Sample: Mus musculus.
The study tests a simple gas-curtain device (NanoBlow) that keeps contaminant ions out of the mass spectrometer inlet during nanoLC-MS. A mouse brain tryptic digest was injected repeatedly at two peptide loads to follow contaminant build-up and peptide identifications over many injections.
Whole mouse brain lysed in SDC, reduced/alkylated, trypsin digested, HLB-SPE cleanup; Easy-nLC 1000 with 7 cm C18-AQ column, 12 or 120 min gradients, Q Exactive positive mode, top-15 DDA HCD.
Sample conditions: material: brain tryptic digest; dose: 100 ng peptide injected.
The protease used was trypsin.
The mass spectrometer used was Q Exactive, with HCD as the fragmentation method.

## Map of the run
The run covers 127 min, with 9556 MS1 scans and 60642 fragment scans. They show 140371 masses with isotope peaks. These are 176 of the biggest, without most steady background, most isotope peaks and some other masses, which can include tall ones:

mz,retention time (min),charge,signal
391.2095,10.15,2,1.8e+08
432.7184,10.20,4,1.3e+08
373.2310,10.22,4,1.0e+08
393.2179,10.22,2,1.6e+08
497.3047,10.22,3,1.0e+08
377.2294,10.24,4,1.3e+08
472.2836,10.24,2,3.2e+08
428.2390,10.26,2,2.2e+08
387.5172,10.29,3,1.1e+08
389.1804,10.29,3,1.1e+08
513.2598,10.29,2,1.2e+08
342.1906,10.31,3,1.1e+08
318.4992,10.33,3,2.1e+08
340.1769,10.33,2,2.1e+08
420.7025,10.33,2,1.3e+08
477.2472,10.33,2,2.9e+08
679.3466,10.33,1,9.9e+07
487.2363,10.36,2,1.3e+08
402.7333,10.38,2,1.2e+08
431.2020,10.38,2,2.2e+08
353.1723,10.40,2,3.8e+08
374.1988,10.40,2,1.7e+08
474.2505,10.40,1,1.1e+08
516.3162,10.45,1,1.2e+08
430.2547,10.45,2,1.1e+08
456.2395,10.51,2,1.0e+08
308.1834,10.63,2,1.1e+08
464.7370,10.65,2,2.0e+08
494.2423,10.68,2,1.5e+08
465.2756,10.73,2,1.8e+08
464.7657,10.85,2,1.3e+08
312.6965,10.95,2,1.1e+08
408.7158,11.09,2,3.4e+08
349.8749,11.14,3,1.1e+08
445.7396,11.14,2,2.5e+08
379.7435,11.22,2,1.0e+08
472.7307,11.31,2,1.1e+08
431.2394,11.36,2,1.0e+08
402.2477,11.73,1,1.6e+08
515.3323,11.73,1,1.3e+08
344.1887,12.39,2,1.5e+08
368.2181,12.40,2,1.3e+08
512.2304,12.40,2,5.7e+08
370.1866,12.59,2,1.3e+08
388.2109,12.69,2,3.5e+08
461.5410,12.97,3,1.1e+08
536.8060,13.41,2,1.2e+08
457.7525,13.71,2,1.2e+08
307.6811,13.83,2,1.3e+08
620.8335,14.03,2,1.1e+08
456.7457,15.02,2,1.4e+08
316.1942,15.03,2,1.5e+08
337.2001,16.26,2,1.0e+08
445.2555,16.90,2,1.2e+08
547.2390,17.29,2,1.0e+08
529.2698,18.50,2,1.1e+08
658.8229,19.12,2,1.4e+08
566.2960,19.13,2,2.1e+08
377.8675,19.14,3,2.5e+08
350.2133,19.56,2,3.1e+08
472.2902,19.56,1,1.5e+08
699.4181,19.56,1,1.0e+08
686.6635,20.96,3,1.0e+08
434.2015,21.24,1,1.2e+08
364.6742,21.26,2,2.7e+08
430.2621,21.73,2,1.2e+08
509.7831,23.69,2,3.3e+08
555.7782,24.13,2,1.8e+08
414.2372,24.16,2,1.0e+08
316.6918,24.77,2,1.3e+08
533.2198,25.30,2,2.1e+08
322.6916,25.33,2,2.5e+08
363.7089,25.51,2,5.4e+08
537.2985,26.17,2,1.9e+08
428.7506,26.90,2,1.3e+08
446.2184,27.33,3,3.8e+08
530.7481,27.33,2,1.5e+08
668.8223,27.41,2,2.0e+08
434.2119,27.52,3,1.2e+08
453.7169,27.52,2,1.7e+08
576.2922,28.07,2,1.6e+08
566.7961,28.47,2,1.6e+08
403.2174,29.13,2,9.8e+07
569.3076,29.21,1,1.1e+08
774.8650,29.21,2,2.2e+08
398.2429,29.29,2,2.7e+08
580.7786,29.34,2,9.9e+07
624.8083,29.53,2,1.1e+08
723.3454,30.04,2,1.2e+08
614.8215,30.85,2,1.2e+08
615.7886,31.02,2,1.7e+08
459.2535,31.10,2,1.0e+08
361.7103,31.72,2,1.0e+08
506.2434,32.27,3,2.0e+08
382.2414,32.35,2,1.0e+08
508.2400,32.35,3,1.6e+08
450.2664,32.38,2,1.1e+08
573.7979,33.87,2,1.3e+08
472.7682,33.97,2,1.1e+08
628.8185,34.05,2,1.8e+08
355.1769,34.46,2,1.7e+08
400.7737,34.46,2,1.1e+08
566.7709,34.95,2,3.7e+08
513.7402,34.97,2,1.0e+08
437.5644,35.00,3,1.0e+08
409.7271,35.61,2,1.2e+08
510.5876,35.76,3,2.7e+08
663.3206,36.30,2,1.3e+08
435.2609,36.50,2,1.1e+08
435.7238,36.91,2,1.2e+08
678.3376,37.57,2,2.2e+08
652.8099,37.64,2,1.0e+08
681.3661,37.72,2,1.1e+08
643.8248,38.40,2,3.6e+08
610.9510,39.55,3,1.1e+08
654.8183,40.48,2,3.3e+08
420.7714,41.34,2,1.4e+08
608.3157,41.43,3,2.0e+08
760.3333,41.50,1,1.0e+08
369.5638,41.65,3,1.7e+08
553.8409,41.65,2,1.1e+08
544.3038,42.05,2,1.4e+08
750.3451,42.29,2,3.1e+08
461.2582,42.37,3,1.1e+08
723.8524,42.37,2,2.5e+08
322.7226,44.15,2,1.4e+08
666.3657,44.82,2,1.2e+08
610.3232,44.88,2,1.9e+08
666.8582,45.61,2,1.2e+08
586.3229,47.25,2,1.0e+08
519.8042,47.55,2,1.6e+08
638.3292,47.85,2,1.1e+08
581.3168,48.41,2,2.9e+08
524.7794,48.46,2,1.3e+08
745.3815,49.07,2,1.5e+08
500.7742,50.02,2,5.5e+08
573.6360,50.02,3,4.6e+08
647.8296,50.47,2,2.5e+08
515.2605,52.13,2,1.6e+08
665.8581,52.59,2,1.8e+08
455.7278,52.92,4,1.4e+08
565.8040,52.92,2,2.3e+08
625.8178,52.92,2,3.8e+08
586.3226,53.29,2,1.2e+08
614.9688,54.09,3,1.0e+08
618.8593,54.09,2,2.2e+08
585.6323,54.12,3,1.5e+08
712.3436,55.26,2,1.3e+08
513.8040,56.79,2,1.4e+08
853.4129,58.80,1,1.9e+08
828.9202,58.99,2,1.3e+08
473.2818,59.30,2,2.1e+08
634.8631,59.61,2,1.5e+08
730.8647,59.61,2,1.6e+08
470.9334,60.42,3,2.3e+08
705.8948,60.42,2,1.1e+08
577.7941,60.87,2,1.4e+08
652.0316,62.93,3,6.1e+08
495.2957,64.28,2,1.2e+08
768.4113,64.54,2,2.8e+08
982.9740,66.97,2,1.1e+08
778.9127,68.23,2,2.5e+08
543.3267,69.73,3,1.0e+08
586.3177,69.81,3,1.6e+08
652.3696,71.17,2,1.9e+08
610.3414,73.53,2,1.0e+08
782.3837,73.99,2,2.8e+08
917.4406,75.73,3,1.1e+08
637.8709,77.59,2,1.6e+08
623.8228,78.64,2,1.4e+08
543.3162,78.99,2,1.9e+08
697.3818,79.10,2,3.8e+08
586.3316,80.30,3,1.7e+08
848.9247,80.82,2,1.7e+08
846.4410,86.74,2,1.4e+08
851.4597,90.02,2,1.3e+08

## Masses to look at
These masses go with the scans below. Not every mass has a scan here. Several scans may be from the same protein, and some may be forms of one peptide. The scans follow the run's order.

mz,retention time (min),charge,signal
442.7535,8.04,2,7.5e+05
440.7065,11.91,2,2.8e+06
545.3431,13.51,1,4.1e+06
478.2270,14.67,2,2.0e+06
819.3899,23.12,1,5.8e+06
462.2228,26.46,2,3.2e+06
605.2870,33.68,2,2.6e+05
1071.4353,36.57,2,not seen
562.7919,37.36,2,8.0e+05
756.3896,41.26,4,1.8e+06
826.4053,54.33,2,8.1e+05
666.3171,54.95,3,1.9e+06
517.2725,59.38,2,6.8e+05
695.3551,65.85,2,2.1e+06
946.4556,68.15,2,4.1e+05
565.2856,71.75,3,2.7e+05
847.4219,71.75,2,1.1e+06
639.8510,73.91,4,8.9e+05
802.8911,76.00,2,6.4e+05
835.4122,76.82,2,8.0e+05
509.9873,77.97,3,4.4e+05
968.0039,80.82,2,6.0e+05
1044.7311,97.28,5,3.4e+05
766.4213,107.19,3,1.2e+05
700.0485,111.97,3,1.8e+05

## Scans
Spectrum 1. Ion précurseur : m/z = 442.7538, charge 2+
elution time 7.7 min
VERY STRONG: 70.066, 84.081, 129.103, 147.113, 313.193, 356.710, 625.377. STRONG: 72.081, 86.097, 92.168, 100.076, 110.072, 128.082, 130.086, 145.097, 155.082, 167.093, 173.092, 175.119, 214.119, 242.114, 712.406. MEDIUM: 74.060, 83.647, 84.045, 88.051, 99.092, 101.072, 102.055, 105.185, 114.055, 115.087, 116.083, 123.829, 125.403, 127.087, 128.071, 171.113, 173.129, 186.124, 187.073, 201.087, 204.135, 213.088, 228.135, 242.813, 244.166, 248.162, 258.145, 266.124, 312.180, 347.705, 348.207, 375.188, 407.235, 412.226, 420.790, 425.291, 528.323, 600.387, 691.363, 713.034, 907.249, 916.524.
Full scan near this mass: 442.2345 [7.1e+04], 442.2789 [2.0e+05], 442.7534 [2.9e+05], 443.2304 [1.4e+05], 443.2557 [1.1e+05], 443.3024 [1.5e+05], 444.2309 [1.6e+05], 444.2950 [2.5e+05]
Suggested sequence: ATSPQRPK
Assignment confidence: confident, 98%
Peaks accounted for: 84.081 = imm. K-NH3 | 129.103 = y1-H2O | 70.066 = imm. P | 313.193 = y5²⁺ | 356.710 = y6²⁺ | 147.113 = y1 | 625.377 = y5 | 155.082 = b2-H2O | 145.097 = a2 | 173.092 = b2 | 242.114 = b3-H2O | 712.406 = y6 | 130.086 = y1-NH3 | 84.045 = imm. Q-NH3 | 74.060 = imm. T | 244.166 = y2 | 347.705 = y6-H2O²⁺ | 528.323 = y4 | 407.235 = y7²⁺ | 101.072 = imm. Q

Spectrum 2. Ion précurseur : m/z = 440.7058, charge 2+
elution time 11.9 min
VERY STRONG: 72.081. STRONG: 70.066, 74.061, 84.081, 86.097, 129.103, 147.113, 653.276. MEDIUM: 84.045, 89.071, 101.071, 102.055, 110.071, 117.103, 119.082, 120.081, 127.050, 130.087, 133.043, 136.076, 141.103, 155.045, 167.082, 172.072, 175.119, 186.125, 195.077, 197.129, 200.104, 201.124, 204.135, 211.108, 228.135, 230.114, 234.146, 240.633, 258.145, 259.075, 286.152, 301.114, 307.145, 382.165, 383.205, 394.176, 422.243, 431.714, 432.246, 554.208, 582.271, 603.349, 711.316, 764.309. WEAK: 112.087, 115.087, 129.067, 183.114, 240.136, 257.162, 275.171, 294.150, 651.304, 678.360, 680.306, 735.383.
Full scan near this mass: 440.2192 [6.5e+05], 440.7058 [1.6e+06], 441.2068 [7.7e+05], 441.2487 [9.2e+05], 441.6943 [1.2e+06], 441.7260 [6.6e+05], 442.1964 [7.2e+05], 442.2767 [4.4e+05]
Suggested sequence: VQVC(+57.02)SC(+57.02)K
Assignment confidence: confident, 99%
Peaks accounted for: 72.081 = imm. V | 129.103 = y1-H2O | 84.081 = imm. K-NH3 | 147.113 = y1 | 653.276 = y5 | 130.087 = y1-NH3 | 228.135 = b2 | 84.045 = imm. Q-NH3 | 101.071 = imm. Q | 554.208 = y4 | 211.108 = b2-NH3 | 394.176 = y3 | 382.165 = y6-H2O²⁺ | 764.309 = y6-NH3 | 133.043 = imm. C(cam) | 307.145 = y2

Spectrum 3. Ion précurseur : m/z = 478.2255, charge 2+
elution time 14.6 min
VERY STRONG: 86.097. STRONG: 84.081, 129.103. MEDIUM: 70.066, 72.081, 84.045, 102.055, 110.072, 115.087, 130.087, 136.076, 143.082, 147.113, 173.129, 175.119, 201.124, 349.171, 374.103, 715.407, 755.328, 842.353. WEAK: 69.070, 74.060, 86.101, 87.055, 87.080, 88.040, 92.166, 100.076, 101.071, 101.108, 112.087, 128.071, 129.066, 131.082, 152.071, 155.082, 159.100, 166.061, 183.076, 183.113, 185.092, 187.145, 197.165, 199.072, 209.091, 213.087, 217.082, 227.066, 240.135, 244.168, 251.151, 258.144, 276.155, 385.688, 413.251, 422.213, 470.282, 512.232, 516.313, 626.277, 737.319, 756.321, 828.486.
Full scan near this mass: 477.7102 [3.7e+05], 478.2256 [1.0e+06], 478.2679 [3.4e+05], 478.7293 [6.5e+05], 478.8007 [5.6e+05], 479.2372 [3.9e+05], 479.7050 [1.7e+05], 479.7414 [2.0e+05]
Suggested sequence: ISENYSDK
Assignment confidence: confident, 99%
Peaks accounted for: 86.097 = imm. L/I | 129.103 = y1-H2O | 84.081 = imm. K-NH3 | 842.353 = y7 | 147.113 = y1 | 173.129 = a2 | 84.045 = imm. E-H2O | 201.124 = b2 | 102.055 = imm. E | 130.087 = y1-NH3 | 755.328 = y6 | 136.076 = imm. Y | 349.171 = y3 | 626.277 = y5 | 512.232 = y4 | 87.055 = imm. N | 88.040 = imm. D | 199.072 = int(SE-H2O) | 183.113 = b2-H2O | 217.082 = int(SE) | 101.108 = imm. K

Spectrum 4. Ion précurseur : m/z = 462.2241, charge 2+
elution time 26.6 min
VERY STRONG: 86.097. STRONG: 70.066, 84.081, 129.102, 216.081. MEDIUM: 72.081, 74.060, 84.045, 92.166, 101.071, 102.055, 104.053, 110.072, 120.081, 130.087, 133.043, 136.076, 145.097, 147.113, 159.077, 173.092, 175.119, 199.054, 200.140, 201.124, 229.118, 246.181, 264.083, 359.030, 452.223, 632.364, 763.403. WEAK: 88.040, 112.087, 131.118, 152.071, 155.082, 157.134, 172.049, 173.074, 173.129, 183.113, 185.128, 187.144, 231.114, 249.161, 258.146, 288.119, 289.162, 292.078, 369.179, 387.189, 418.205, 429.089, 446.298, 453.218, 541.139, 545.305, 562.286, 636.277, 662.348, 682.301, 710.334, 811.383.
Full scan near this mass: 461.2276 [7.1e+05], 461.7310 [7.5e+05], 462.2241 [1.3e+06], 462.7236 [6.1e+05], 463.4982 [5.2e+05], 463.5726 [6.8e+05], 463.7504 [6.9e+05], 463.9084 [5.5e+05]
Suggested sequence: C(+57.02)MADTVVK
Assignment confidence: confident, 99%
Peaks accounted for: 129.102 = y1-H2O | 84.081 = imm. K-NH3 | 147.113 = y1 | 72.081 = imm. V | 632.364 = y6 | 133.043 = a1 | 130.087 = y1-NH3 | 74.060 = imm. T | 264.083 = a2 | 246.181 = y2 | 104.053 = imm. M | 763.403 = y7 | 446.298 = y4 | 453.218 = prec-H2O²⁺ | 88.040 = imm. D | 387.189 = int(ADTV) | 292.078 = b2 | 288.119 = int(ADT)

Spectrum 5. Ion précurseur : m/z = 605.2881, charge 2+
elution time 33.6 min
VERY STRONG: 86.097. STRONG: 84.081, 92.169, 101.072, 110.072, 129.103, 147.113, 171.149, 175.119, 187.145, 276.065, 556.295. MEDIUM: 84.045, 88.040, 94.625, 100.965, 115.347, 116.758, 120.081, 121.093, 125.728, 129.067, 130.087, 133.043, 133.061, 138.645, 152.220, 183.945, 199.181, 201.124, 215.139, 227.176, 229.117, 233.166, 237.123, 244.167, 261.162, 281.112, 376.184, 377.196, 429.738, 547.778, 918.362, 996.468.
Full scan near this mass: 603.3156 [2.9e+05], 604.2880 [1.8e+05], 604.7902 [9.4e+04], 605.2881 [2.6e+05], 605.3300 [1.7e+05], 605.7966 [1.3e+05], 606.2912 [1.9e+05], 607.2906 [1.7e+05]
Suggested sequence: unidentified

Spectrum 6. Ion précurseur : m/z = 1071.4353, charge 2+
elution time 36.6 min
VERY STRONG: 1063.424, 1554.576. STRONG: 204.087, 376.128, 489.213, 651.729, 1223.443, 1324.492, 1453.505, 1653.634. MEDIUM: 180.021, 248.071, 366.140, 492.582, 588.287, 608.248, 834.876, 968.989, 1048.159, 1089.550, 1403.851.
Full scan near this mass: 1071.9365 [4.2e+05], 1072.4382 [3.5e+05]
Suggested sequence: SC(+57.02)QLVTETC(+57.02)PEGGDC(+57.02)GESR
Assignment confidence: confident, 99%
Peaks accounted for: 1554.576 = y14 | 1063.424 = y10 | 489.213 = b4 | 1324.492 = y12 | 376.128 = b3 | 1223.443 = y11 | 1653.634 = y15 | 608.248 = y5 | 588.287 = b5 | 248.071 = b2

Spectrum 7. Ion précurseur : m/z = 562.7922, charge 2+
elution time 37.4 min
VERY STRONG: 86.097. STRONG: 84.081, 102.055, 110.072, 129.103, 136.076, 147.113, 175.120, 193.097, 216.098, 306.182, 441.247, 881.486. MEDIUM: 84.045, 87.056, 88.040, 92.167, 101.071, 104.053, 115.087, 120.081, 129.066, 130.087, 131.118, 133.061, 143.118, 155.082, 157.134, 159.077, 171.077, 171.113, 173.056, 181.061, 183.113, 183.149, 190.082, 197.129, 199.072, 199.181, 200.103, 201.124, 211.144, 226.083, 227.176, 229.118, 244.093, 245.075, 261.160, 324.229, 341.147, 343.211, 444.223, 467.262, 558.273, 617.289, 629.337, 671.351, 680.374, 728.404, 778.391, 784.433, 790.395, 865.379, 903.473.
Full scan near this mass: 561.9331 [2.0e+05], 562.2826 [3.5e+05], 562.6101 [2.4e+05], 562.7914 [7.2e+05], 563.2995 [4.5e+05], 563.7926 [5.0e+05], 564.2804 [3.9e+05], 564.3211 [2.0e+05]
Suggested sequence: NEPLLNPGDR
Assignment confidence: confident, 99%
Peaks accounted for: 86.097 = imm. L/I | 216.098 = a2 | 441.247 = y8²⁺ | 175.120 = y1 | 881.486 = y8 | 102.055 = imm. E | 87.056 = a1 | 671.351 = y6 | 84.045 = imm. E-H2O | 444.223 = y4 | 244.093 = b2 | 226.083 = b2-H2O | 784.433 = y7 | 88.040 = imm. D | 324.229 = int(PLL) | 341.147 = b3

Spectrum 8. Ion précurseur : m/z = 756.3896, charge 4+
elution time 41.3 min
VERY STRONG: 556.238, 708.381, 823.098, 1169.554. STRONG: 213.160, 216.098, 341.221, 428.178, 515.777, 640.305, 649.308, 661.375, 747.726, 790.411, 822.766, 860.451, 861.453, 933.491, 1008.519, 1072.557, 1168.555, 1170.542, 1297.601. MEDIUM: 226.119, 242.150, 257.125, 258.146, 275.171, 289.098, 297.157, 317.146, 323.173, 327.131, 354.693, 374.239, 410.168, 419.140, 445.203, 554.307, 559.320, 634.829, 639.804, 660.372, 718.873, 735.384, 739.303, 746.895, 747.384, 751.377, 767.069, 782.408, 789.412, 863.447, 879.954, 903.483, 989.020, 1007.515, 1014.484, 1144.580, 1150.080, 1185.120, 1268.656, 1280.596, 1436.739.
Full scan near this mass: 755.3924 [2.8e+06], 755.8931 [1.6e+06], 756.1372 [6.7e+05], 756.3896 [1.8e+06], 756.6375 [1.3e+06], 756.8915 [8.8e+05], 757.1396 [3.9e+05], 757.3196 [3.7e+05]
Suggested sequence: none found

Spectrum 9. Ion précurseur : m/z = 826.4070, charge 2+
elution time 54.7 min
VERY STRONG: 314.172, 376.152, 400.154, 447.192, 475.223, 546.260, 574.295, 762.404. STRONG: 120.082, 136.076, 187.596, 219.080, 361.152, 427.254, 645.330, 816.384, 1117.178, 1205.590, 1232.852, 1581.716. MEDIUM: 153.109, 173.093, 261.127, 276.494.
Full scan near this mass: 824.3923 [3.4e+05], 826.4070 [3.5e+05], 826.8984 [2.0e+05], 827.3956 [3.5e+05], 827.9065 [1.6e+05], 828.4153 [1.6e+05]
Suggested sequence: M(+15.99)LDVVQC(+57.02)INEGEVK picked at isotope +2
Assignment confidence: doubtful, 35%
Peaks accounted for: 574.295 = b5 | 475.223 = b4 | 314.172 = int(DVV) | 376.152 = b3 | 816.384 = prec-H2O²⁺ | 427.254 = int(LDVV) | 261.127 = b2

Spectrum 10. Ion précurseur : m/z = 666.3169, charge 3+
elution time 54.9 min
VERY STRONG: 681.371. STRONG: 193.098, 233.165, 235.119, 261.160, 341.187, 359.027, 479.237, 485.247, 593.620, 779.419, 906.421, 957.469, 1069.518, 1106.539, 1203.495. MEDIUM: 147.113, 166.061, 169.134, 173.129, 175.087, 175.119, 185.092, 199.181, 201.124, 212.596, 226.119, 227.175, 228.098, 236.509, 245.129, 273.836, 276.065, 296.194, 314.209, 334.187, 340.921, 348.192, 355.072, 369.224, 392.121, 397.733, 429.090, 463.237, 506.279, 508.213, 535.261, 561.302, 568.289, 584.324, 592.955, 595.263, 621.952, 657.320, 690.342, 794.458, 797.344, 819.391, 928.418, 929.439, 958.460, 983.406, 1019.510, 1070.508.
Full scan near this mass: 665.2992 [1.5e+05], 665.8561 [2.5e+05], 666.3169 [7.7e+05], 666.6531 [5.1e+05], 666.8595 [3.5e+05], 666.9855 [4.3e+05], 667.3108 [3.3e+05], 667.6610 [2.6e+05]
Suggested sequence: GYPHLC(+57.02)SIC(+57.02)DLPVHSNK
Assignment confidence: confident, 99%
Peaks accounted for: 681.371 = y6 | 261.160 = y2 | 485.247 = y4 | 193.098 = a2 | 341.187 = y6²⁺ | 1069.518 = y9 | 1203.495 = b10 | 147.113 = y1 | 397.733 = y7²⁺ | 348.192 = y3 | 592.955 = y15³⁺ | 334.187 = int(PVH) | 797.344 = b7-H2O | 794.458 = y7 | 535.261 = y9²⁺ | 584.324 = y5 | 568.289 = b5

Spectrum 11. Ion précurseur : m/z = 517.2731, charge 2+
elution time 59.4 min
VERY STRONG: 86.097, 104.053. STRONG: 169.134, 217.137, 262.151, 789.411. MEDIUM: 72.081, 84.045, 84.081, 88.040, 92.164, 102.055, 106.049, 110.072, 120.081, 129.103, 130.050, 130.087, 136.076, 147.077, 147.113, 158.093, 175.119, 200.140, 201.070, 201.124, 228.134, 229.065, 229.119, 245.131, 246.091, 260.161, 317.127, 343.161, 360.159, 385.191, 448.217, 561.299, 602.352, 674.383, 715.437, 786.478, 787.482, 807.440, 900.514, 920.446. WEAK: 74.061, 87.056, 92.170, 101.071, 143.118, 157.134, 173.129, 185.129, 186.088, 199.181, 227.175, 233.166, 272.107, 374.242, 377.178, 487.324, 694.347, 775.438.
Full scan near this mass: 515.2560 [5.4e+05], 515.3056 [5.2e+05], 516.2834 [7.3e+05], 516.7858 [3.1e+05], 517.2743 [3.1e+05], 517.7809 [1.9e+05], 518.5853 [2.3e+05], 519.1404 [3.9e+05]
Suggested sequence: LMDLLADSR
Assignment confidence: confident, 99%
Peaks accounted for: 86.097 = imm. L/I | 104.053 = imm. M | 217.137 = a2 | 789.411 = y7 | 262.151 = y2 | 360.159 = b3 | 175.119 = y1 | 561.299 = y5 | 201.124 = int(DL-CO) | 674.383 = y6 | 448.217 = y4 | 88.040 = imm. D | 245.131 = b2 | 920.446 = y8 | 229.119 = int(DL) | 158.093 = y1-NH3 | 185.129 = int(LA) | 199.181 = int(LL-CO) | 377.178 = y3 | 157.134 = int(LA-CO) | 227.175 = int(LL)

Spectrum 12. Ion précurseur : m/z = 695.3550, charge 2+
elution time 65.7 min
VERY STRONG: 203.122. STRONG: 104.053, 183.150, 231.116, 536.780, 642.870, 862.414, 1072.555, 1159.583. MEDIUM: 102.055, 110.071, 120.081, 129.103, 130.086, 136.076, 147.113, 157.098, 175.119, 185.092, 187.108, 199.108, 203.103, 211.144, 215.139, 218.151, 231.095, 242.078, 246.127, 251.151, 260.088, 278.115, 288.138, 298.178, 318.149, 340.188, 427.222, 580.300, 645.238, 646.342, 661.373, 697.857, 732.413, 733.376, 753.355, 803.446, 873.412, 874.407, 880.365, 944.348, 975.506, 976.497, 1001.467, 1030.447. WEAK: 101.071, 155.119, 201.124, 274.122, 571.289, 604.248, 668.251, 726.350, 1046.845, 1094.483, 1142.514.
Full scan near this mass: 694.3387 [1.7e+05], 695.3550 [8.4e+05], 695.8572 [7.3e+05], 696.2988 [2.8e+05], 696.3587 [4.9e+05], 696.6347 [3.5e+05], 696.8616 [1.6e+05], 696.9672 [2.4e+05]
Suggested sequence: MVSPIESAEDLAK
Assignment confidence: confident, 99%
Peaks accounted for: 203.122 = a2 | 231.116 = b2 | 536.780 = y10²⁺ | 862.414 = y8 | 183.150 = int(PI-CO) | 1072.555 = y10 | 104.053 = imm. M | 1159.583 = y11 | 733.376 = y7 | 318.149 = b3 | 147.113 = y1 | 129.103 = y1-H2O | 975.506 = y9 | 157.098 = int(SP-CO) | 580.300 = y11²⁺ | 185.092 = int(SP) | 211.144 = int(PI) | 218.151 = y2 | 427.222 = int(SPIE) | 340.188 = int(PIE) | 187.108 = int(VS) | 646.342 = y6 | 298.178 = int(SPI) | 102.055 = imm. E | 130.086 = y1-NH3 | 726.350 = b7-H2O | 201.124 = y2-NH3 | 571.289 = y11-H2O²⁺

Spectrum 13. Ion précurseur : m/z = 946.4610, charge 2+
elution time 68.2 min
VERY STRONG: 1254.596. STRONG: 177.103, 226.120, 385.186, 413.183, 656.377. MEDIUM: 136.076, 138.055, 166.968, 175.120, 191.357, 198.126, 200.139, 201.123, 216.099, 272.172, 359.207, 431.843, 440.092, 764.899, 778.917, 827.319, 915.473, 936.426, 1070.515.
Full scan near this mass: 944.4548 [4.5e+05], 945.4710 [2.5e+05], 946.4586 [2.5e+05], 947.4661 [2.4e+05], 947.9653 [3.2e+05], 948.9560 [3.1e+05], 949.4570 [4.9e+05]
Suggested sequence: (-17.03)-QPGFPQPSPSDDPSLSPR
Assignment confidence: fairly confident, 90%
Peaks accounted for: 1254.596 = y12 | 226.120 = int(PQ) | 385.186 = a4 | 656.377 = y6 | 413.183 = b4 | 1070.515 = y10 | 272.172 = y2 | 359.207 = y3 | 198.126 = int(PQ-CO) | 175.120 = y1 | 201.123 = int(SL)

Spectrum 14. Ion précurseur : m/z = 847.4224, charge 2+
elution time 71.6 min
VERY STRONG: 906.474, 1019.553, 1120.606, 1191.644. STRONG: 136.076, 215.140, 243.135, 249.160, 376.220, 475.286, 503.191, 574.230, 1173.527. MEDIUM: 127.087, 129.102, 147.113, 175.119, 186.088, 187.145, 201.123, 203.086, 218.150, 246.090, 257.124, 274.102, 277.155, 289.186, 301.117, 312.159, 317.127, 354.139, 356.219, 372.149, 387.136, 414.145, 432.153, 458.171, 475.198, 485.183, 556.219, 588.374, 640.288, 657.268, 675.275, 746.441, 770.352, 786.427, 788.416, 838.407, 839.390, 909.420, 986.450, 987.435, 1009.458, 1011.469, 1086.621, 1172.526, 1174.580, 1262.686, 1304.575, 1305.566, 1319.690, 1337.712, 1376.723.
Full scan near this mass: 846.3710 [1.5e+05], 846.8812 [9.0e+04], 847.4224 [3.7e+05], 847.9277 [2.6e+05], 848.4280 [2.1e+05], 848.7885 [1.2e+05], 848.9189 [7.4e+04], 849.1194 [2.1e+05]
Suggested sequence: ADMGGAATIC(+57.02)SAIVSAAK
Assignment confidence: confident, 99%
Peaks accounted for: 1120.606 = y11 | 906.474 = y9 | 1191.644 = y12 | 1019.553 = y10 | 376.220 = y4 | 503.191 = b6 | 475.286 = y5 | 215.140 = int(TI) | 574.230 = b7 | 1376.723 = y15 | 746.441 = y8 | 657.268 = b8-H2O | 218.150 = y2 | 1262.686 = y13 | 147.113 = y1 | 1319.690 = y14 | 289.186 = y3 | 246.090 = int(MGG) | 675.275 = b8 | 129.102 = y1-H2O | 588.374 = y6 | 485.183 = b6-H2O | 187.145 = int(TI-CO) | 257.124 = int(GGAA) | 556.219 = b7-H2O | 201.123 = y2-NH3 | 317.127 = int(MGGA) | 838.407 = prec-H2O²⁺ | 414.145 = b5-H2O | 432.153 = b5 | 475.198 = a6 | 770.352 = b9-H2O | 186.088 = int(GGA)

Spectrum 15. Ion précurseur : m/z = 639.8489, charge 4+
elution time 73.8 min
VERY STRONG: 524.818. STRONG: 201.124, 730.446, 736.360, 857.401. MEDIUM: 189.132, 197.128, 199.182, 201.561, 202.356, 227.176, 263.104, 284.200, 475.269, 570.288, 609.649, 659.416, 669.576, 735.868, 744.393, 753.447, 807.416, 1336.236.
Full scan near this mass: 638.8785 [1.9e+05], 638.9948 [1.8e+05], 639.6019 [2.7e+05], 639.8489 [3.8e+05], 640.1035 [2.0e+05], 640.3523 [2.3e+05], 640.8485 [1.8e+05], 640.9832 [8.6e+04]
Suggested sequence: TKEQASHLGGAVFSGAGNIAAATGLVK picked at isotope +1
Assignment confidence: tentative, 50%
Next best: TKEQASHLGGAVFSGAGN(+0.98)IAAATGLVK (doubtful, 5%)
Fragments explained for the first candidate: 730.446 = y8 | 659.416 = y7 | 735.868 = b15²⁺

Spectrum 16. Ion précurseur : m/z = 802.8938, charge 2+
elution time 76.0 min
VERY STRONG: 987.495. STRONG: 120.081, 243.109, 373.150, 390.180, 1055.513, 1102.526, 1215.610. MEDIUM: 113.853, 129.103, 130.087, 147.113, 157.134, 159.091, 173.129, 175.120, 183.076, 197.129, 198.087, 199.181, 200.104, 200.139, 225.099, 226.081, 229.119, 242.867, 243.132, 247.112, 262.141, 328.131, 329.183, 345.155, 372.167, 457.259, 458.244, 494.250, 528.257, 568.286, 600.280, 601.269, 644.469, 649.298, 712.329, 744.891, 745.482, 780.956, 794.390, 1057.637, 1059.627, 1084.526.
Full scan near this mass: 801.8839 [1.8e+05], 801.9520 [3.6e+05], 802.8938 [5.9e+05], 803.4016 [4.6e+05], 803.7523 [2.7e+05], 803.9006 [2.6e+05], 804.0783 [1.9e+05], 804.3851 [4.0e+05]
Suggested sequence: QNFIDPLQNLC(+57.02)DK
Assignment confidence: confident, 99%
Peaks accounted for: 987.495 = y8 | 1102.526 = y9 | 120.081 = imm. F | 390.180 = b3 | 243.109 = b2 | 1215.610 = y10 | 373.150 = b3-NH3 | 600.280 = b5-H2O | 794.390 = prec-NH3²⁺ | 372.167 = b3-H2O | 229.119 = int(ID) | 649.298 = y5 | 1084.526 = y9-H2O | 601.269 = b5-NH3 | 129.103 = y1-H2O | 225.099 = b2-H2O | 226.081 = b2-NH3 | 147.113 = y1 | 494.250 = y8²⁺ | 262.141 = y2 | 130.087 = y1-NH3

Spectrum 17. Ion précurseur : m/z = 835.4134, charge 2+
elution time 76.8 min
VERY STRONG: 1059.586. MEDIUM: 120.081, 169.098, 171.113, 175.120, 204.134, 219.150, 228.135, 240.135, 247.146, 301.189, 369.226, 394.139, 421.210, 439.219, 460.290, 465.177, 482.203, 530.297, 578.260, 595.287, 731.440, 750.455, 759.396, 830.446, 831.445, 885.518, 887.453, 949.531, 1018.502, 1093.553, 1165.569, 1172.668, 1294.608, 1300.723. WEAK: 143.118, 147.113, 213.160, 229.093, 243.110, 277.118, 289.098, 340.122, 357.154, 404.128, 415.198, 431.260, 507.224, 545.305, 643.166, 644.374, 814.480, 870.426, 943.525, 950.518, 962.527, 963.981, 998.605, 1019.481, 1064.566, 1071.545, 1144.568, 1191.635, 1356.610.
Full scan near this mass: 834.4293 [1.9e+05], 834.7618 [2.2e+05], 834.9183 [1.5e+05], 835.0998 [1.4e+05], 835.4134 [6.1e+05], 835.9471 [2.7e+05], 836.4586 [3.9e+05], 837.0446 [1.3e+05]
Suggested sequence: Q(-17.03)VIDC(+57.02)QLADVNNLGK
Assignment confidence: doubtful, 15%
Next best: QVIDC(+57.02)Q(-17.03)LADVNNLGK (doubtful, 10%)
The site of the modification is ambiguous.
Fragments explained for the first candidate: 421.210 = b4-H2O | 759.396 = y7 | 830.446 = y8 | 439.219 = b4 | 204.134 = y2 | 147.113 = y1 | 943.525 = y9 | 545.305 = y5 | 431.260 = y4 | 644.374 = y6

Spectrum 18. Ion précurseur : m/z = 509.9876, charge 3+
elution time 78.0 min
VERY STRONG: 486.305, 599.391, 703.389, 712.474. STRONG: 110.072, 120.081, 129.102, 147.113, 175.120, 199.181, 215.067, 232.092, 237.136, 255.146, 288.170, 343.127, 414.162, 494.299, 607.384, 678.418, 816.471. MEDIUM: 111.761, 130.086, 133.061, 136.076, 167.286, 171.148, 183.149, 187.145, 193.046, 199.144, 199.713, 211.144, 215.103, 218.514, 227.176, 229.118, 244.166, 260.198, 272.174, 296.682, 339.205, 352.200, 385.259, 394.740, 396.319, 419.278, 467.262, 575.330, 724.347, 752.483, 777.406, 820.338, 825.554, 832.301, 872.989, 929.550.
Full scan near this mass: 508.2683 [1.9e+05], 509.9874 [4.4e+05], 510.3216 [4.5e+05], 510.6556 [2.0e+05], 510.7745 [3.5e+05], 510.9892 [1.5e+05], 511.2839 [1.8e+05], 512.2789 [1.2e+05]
Suggested sequence: VHPIQQILITLPR
Assignment confidence: confident, 99%
Peaks accounted for: 486.305 = y4 | 599.391 = y5 | 712.474 = y6 | 703.389 = b6 | 237.136 = b2 | 255.146 = y2-NH3 | 175.120 = y1 | 199.181 = int(IL-CO) | 110.072 = imm. H | 816.471 = b7 | 288.170 = b5²⁺ | 272.174 = y2 | 575.330 = b5 | 227.176 = int(IL) | 352.200 = b6²⁺ | 339.205 = int(PIQ) | 385.259 = y3 | 929.550 = b8 | 467.262 = int(PIQQ) | 211.144 = int(PI) | 825.554 = y7 | 183.149 = int(PI-CO)

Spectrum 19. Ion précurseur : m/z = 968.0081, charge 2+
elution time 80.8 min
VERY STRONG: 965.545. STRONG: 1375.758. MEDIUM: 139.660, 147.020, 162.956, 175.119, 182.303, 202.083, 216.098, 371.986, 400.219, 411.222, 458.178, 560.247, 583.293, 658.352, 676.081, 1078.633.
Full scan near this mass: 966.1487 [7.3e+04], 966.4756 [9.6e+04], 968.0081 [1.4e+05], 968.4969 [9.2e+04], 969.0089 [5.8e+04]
Suggested sequence: QSLAC(+57.02)PAELPPLPSGLER
Assignment confidence: fairly confident, 90%
Peaks accounted for: 965.545 = y9 | 1375.758 = y13 | 400.219 = b4 | 1078.633 = y10 | 411.222 = int(PAEL) | 560.247 = b5 | 658.352 = y6 | 175.119 = y1 | 216.098 = b2

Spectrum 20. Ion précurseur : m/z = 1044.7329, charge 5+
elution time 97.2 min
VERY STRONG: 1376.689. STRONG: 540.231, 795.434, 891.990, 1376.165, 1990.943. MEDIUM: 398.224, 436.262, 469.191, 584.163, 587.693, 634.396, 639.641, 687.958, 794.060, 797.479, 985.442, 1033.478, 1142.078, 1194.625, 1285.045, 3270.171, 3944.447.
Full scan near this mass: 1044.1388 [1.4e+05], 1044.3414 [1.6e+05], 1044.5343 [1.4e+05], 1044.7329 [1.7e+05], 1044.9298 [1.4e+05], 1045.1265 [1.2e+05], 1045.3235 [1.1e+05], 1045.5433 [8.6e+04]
Suggested sequence: no peptide assigned

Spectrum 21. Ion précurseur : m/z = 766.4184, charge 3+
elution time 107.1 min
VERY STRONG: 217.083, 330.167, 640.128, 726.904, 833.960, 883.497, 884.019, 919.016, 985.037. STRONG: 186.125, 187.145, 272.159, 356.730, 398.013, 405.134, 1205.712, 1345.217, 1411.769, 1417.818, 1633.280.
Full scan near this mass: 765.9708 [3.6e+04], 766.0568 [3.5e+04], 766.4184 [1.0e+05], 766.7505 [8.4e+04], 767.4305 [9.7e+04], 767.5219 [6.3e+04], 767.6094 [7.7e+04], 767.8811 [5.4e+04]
Suggested sequence: TDLMAVTLAQSLAHNVGIISDK
Assignment confidence: fairly confident, 90%
Peaks accounted for: 330.167 = b3 | 833.960 = y16²⁺ | 883.497 = y17²⁺ | 217.083 = b2 | 919.016 = y18²⁺ | 272.159 = int(AVT)

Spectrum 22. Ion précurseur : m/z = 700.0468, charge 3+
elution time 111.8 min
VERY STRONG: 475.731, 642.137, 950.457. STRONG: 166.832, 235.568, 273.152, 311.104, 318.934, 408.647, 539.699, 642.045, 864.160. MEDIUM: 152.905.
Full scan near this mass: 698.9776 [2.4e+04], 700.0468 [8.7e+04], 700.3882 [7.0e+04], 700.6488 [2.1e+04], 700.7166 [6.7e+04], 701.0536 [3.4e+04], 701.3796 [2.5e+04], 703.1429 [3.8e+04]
Suggested sequence: no peptide assigned

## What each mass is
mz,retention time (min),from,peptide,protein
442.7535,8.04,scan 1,ATSPQRPK,Mobp
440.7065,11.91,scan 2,VQVC(+57.02)SC(+57.02)K,Cdh13
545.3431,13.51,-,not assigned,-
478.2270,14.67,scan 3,ISENYSDK,Slc4a4
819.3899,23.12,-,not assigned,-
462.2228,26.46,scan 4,C(+57.02)MADTVVK,Micos10
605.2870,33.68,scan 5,not assigned,-
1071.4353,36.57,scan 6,SC(+57.02)QLVTETC(+57.02)PEGGDC(+57.02)GESR,Astn1
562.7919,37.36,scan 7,NEPLLNPGDR,Dip2a
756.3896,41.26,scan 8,not assigned,-
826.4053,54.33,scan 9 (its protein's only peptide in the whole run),M(+15.99)LDVVQC(+57.02)INEGEVK picked at isotope +2 (only a guess),"Efcab3, if the peptide is right (rests on one peptide)"
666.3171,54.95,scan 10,GYPHLC(+57.02)SIC(+57.02)DLPVHSNK,Matr3
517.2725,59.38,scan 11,LMDLLADSR,Uso1
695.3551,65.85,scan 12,MVSPIESAEDLAK,Gria1 (or a close relative)
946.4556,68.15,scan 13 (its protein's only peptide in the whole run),(-17.03)-QPGFPQPSPSDDPSLSPR,Ppp1r14a (rests on one peptide)
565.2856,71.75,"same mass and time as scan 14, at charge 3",ADMGGAATIC(+57.02)SAIVSAAK,Lap3
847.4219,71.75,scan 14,ADMGGAATIC(+57.02)SAIVSAAK,Lap3
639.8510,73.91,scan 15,TKEQASHLGGAVFSGAGNIAAATGLVK picked at isotope +1 (only a guess),"Sncb, if the peptide is right"
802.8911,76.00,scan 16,QNFIDPLQNLC(+57.02)DK,Sh3gl1
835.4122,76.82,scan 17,Q(-17.03)VIDC(+57.02)QLADVNNLGK (only a guess),"Lap3, if the peptide is right"
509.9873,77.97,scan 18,VHPIQQILITLPR,Srgap3
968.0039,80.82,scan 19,QSLAC(+57.02)PAELPPLPSGLER,Shroom2
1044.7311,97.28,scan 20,not assigned,-
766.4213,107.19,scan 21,TDLMAVTLAQSLAHNVGIISDK,Adam22
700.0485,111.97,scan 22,not assigned,-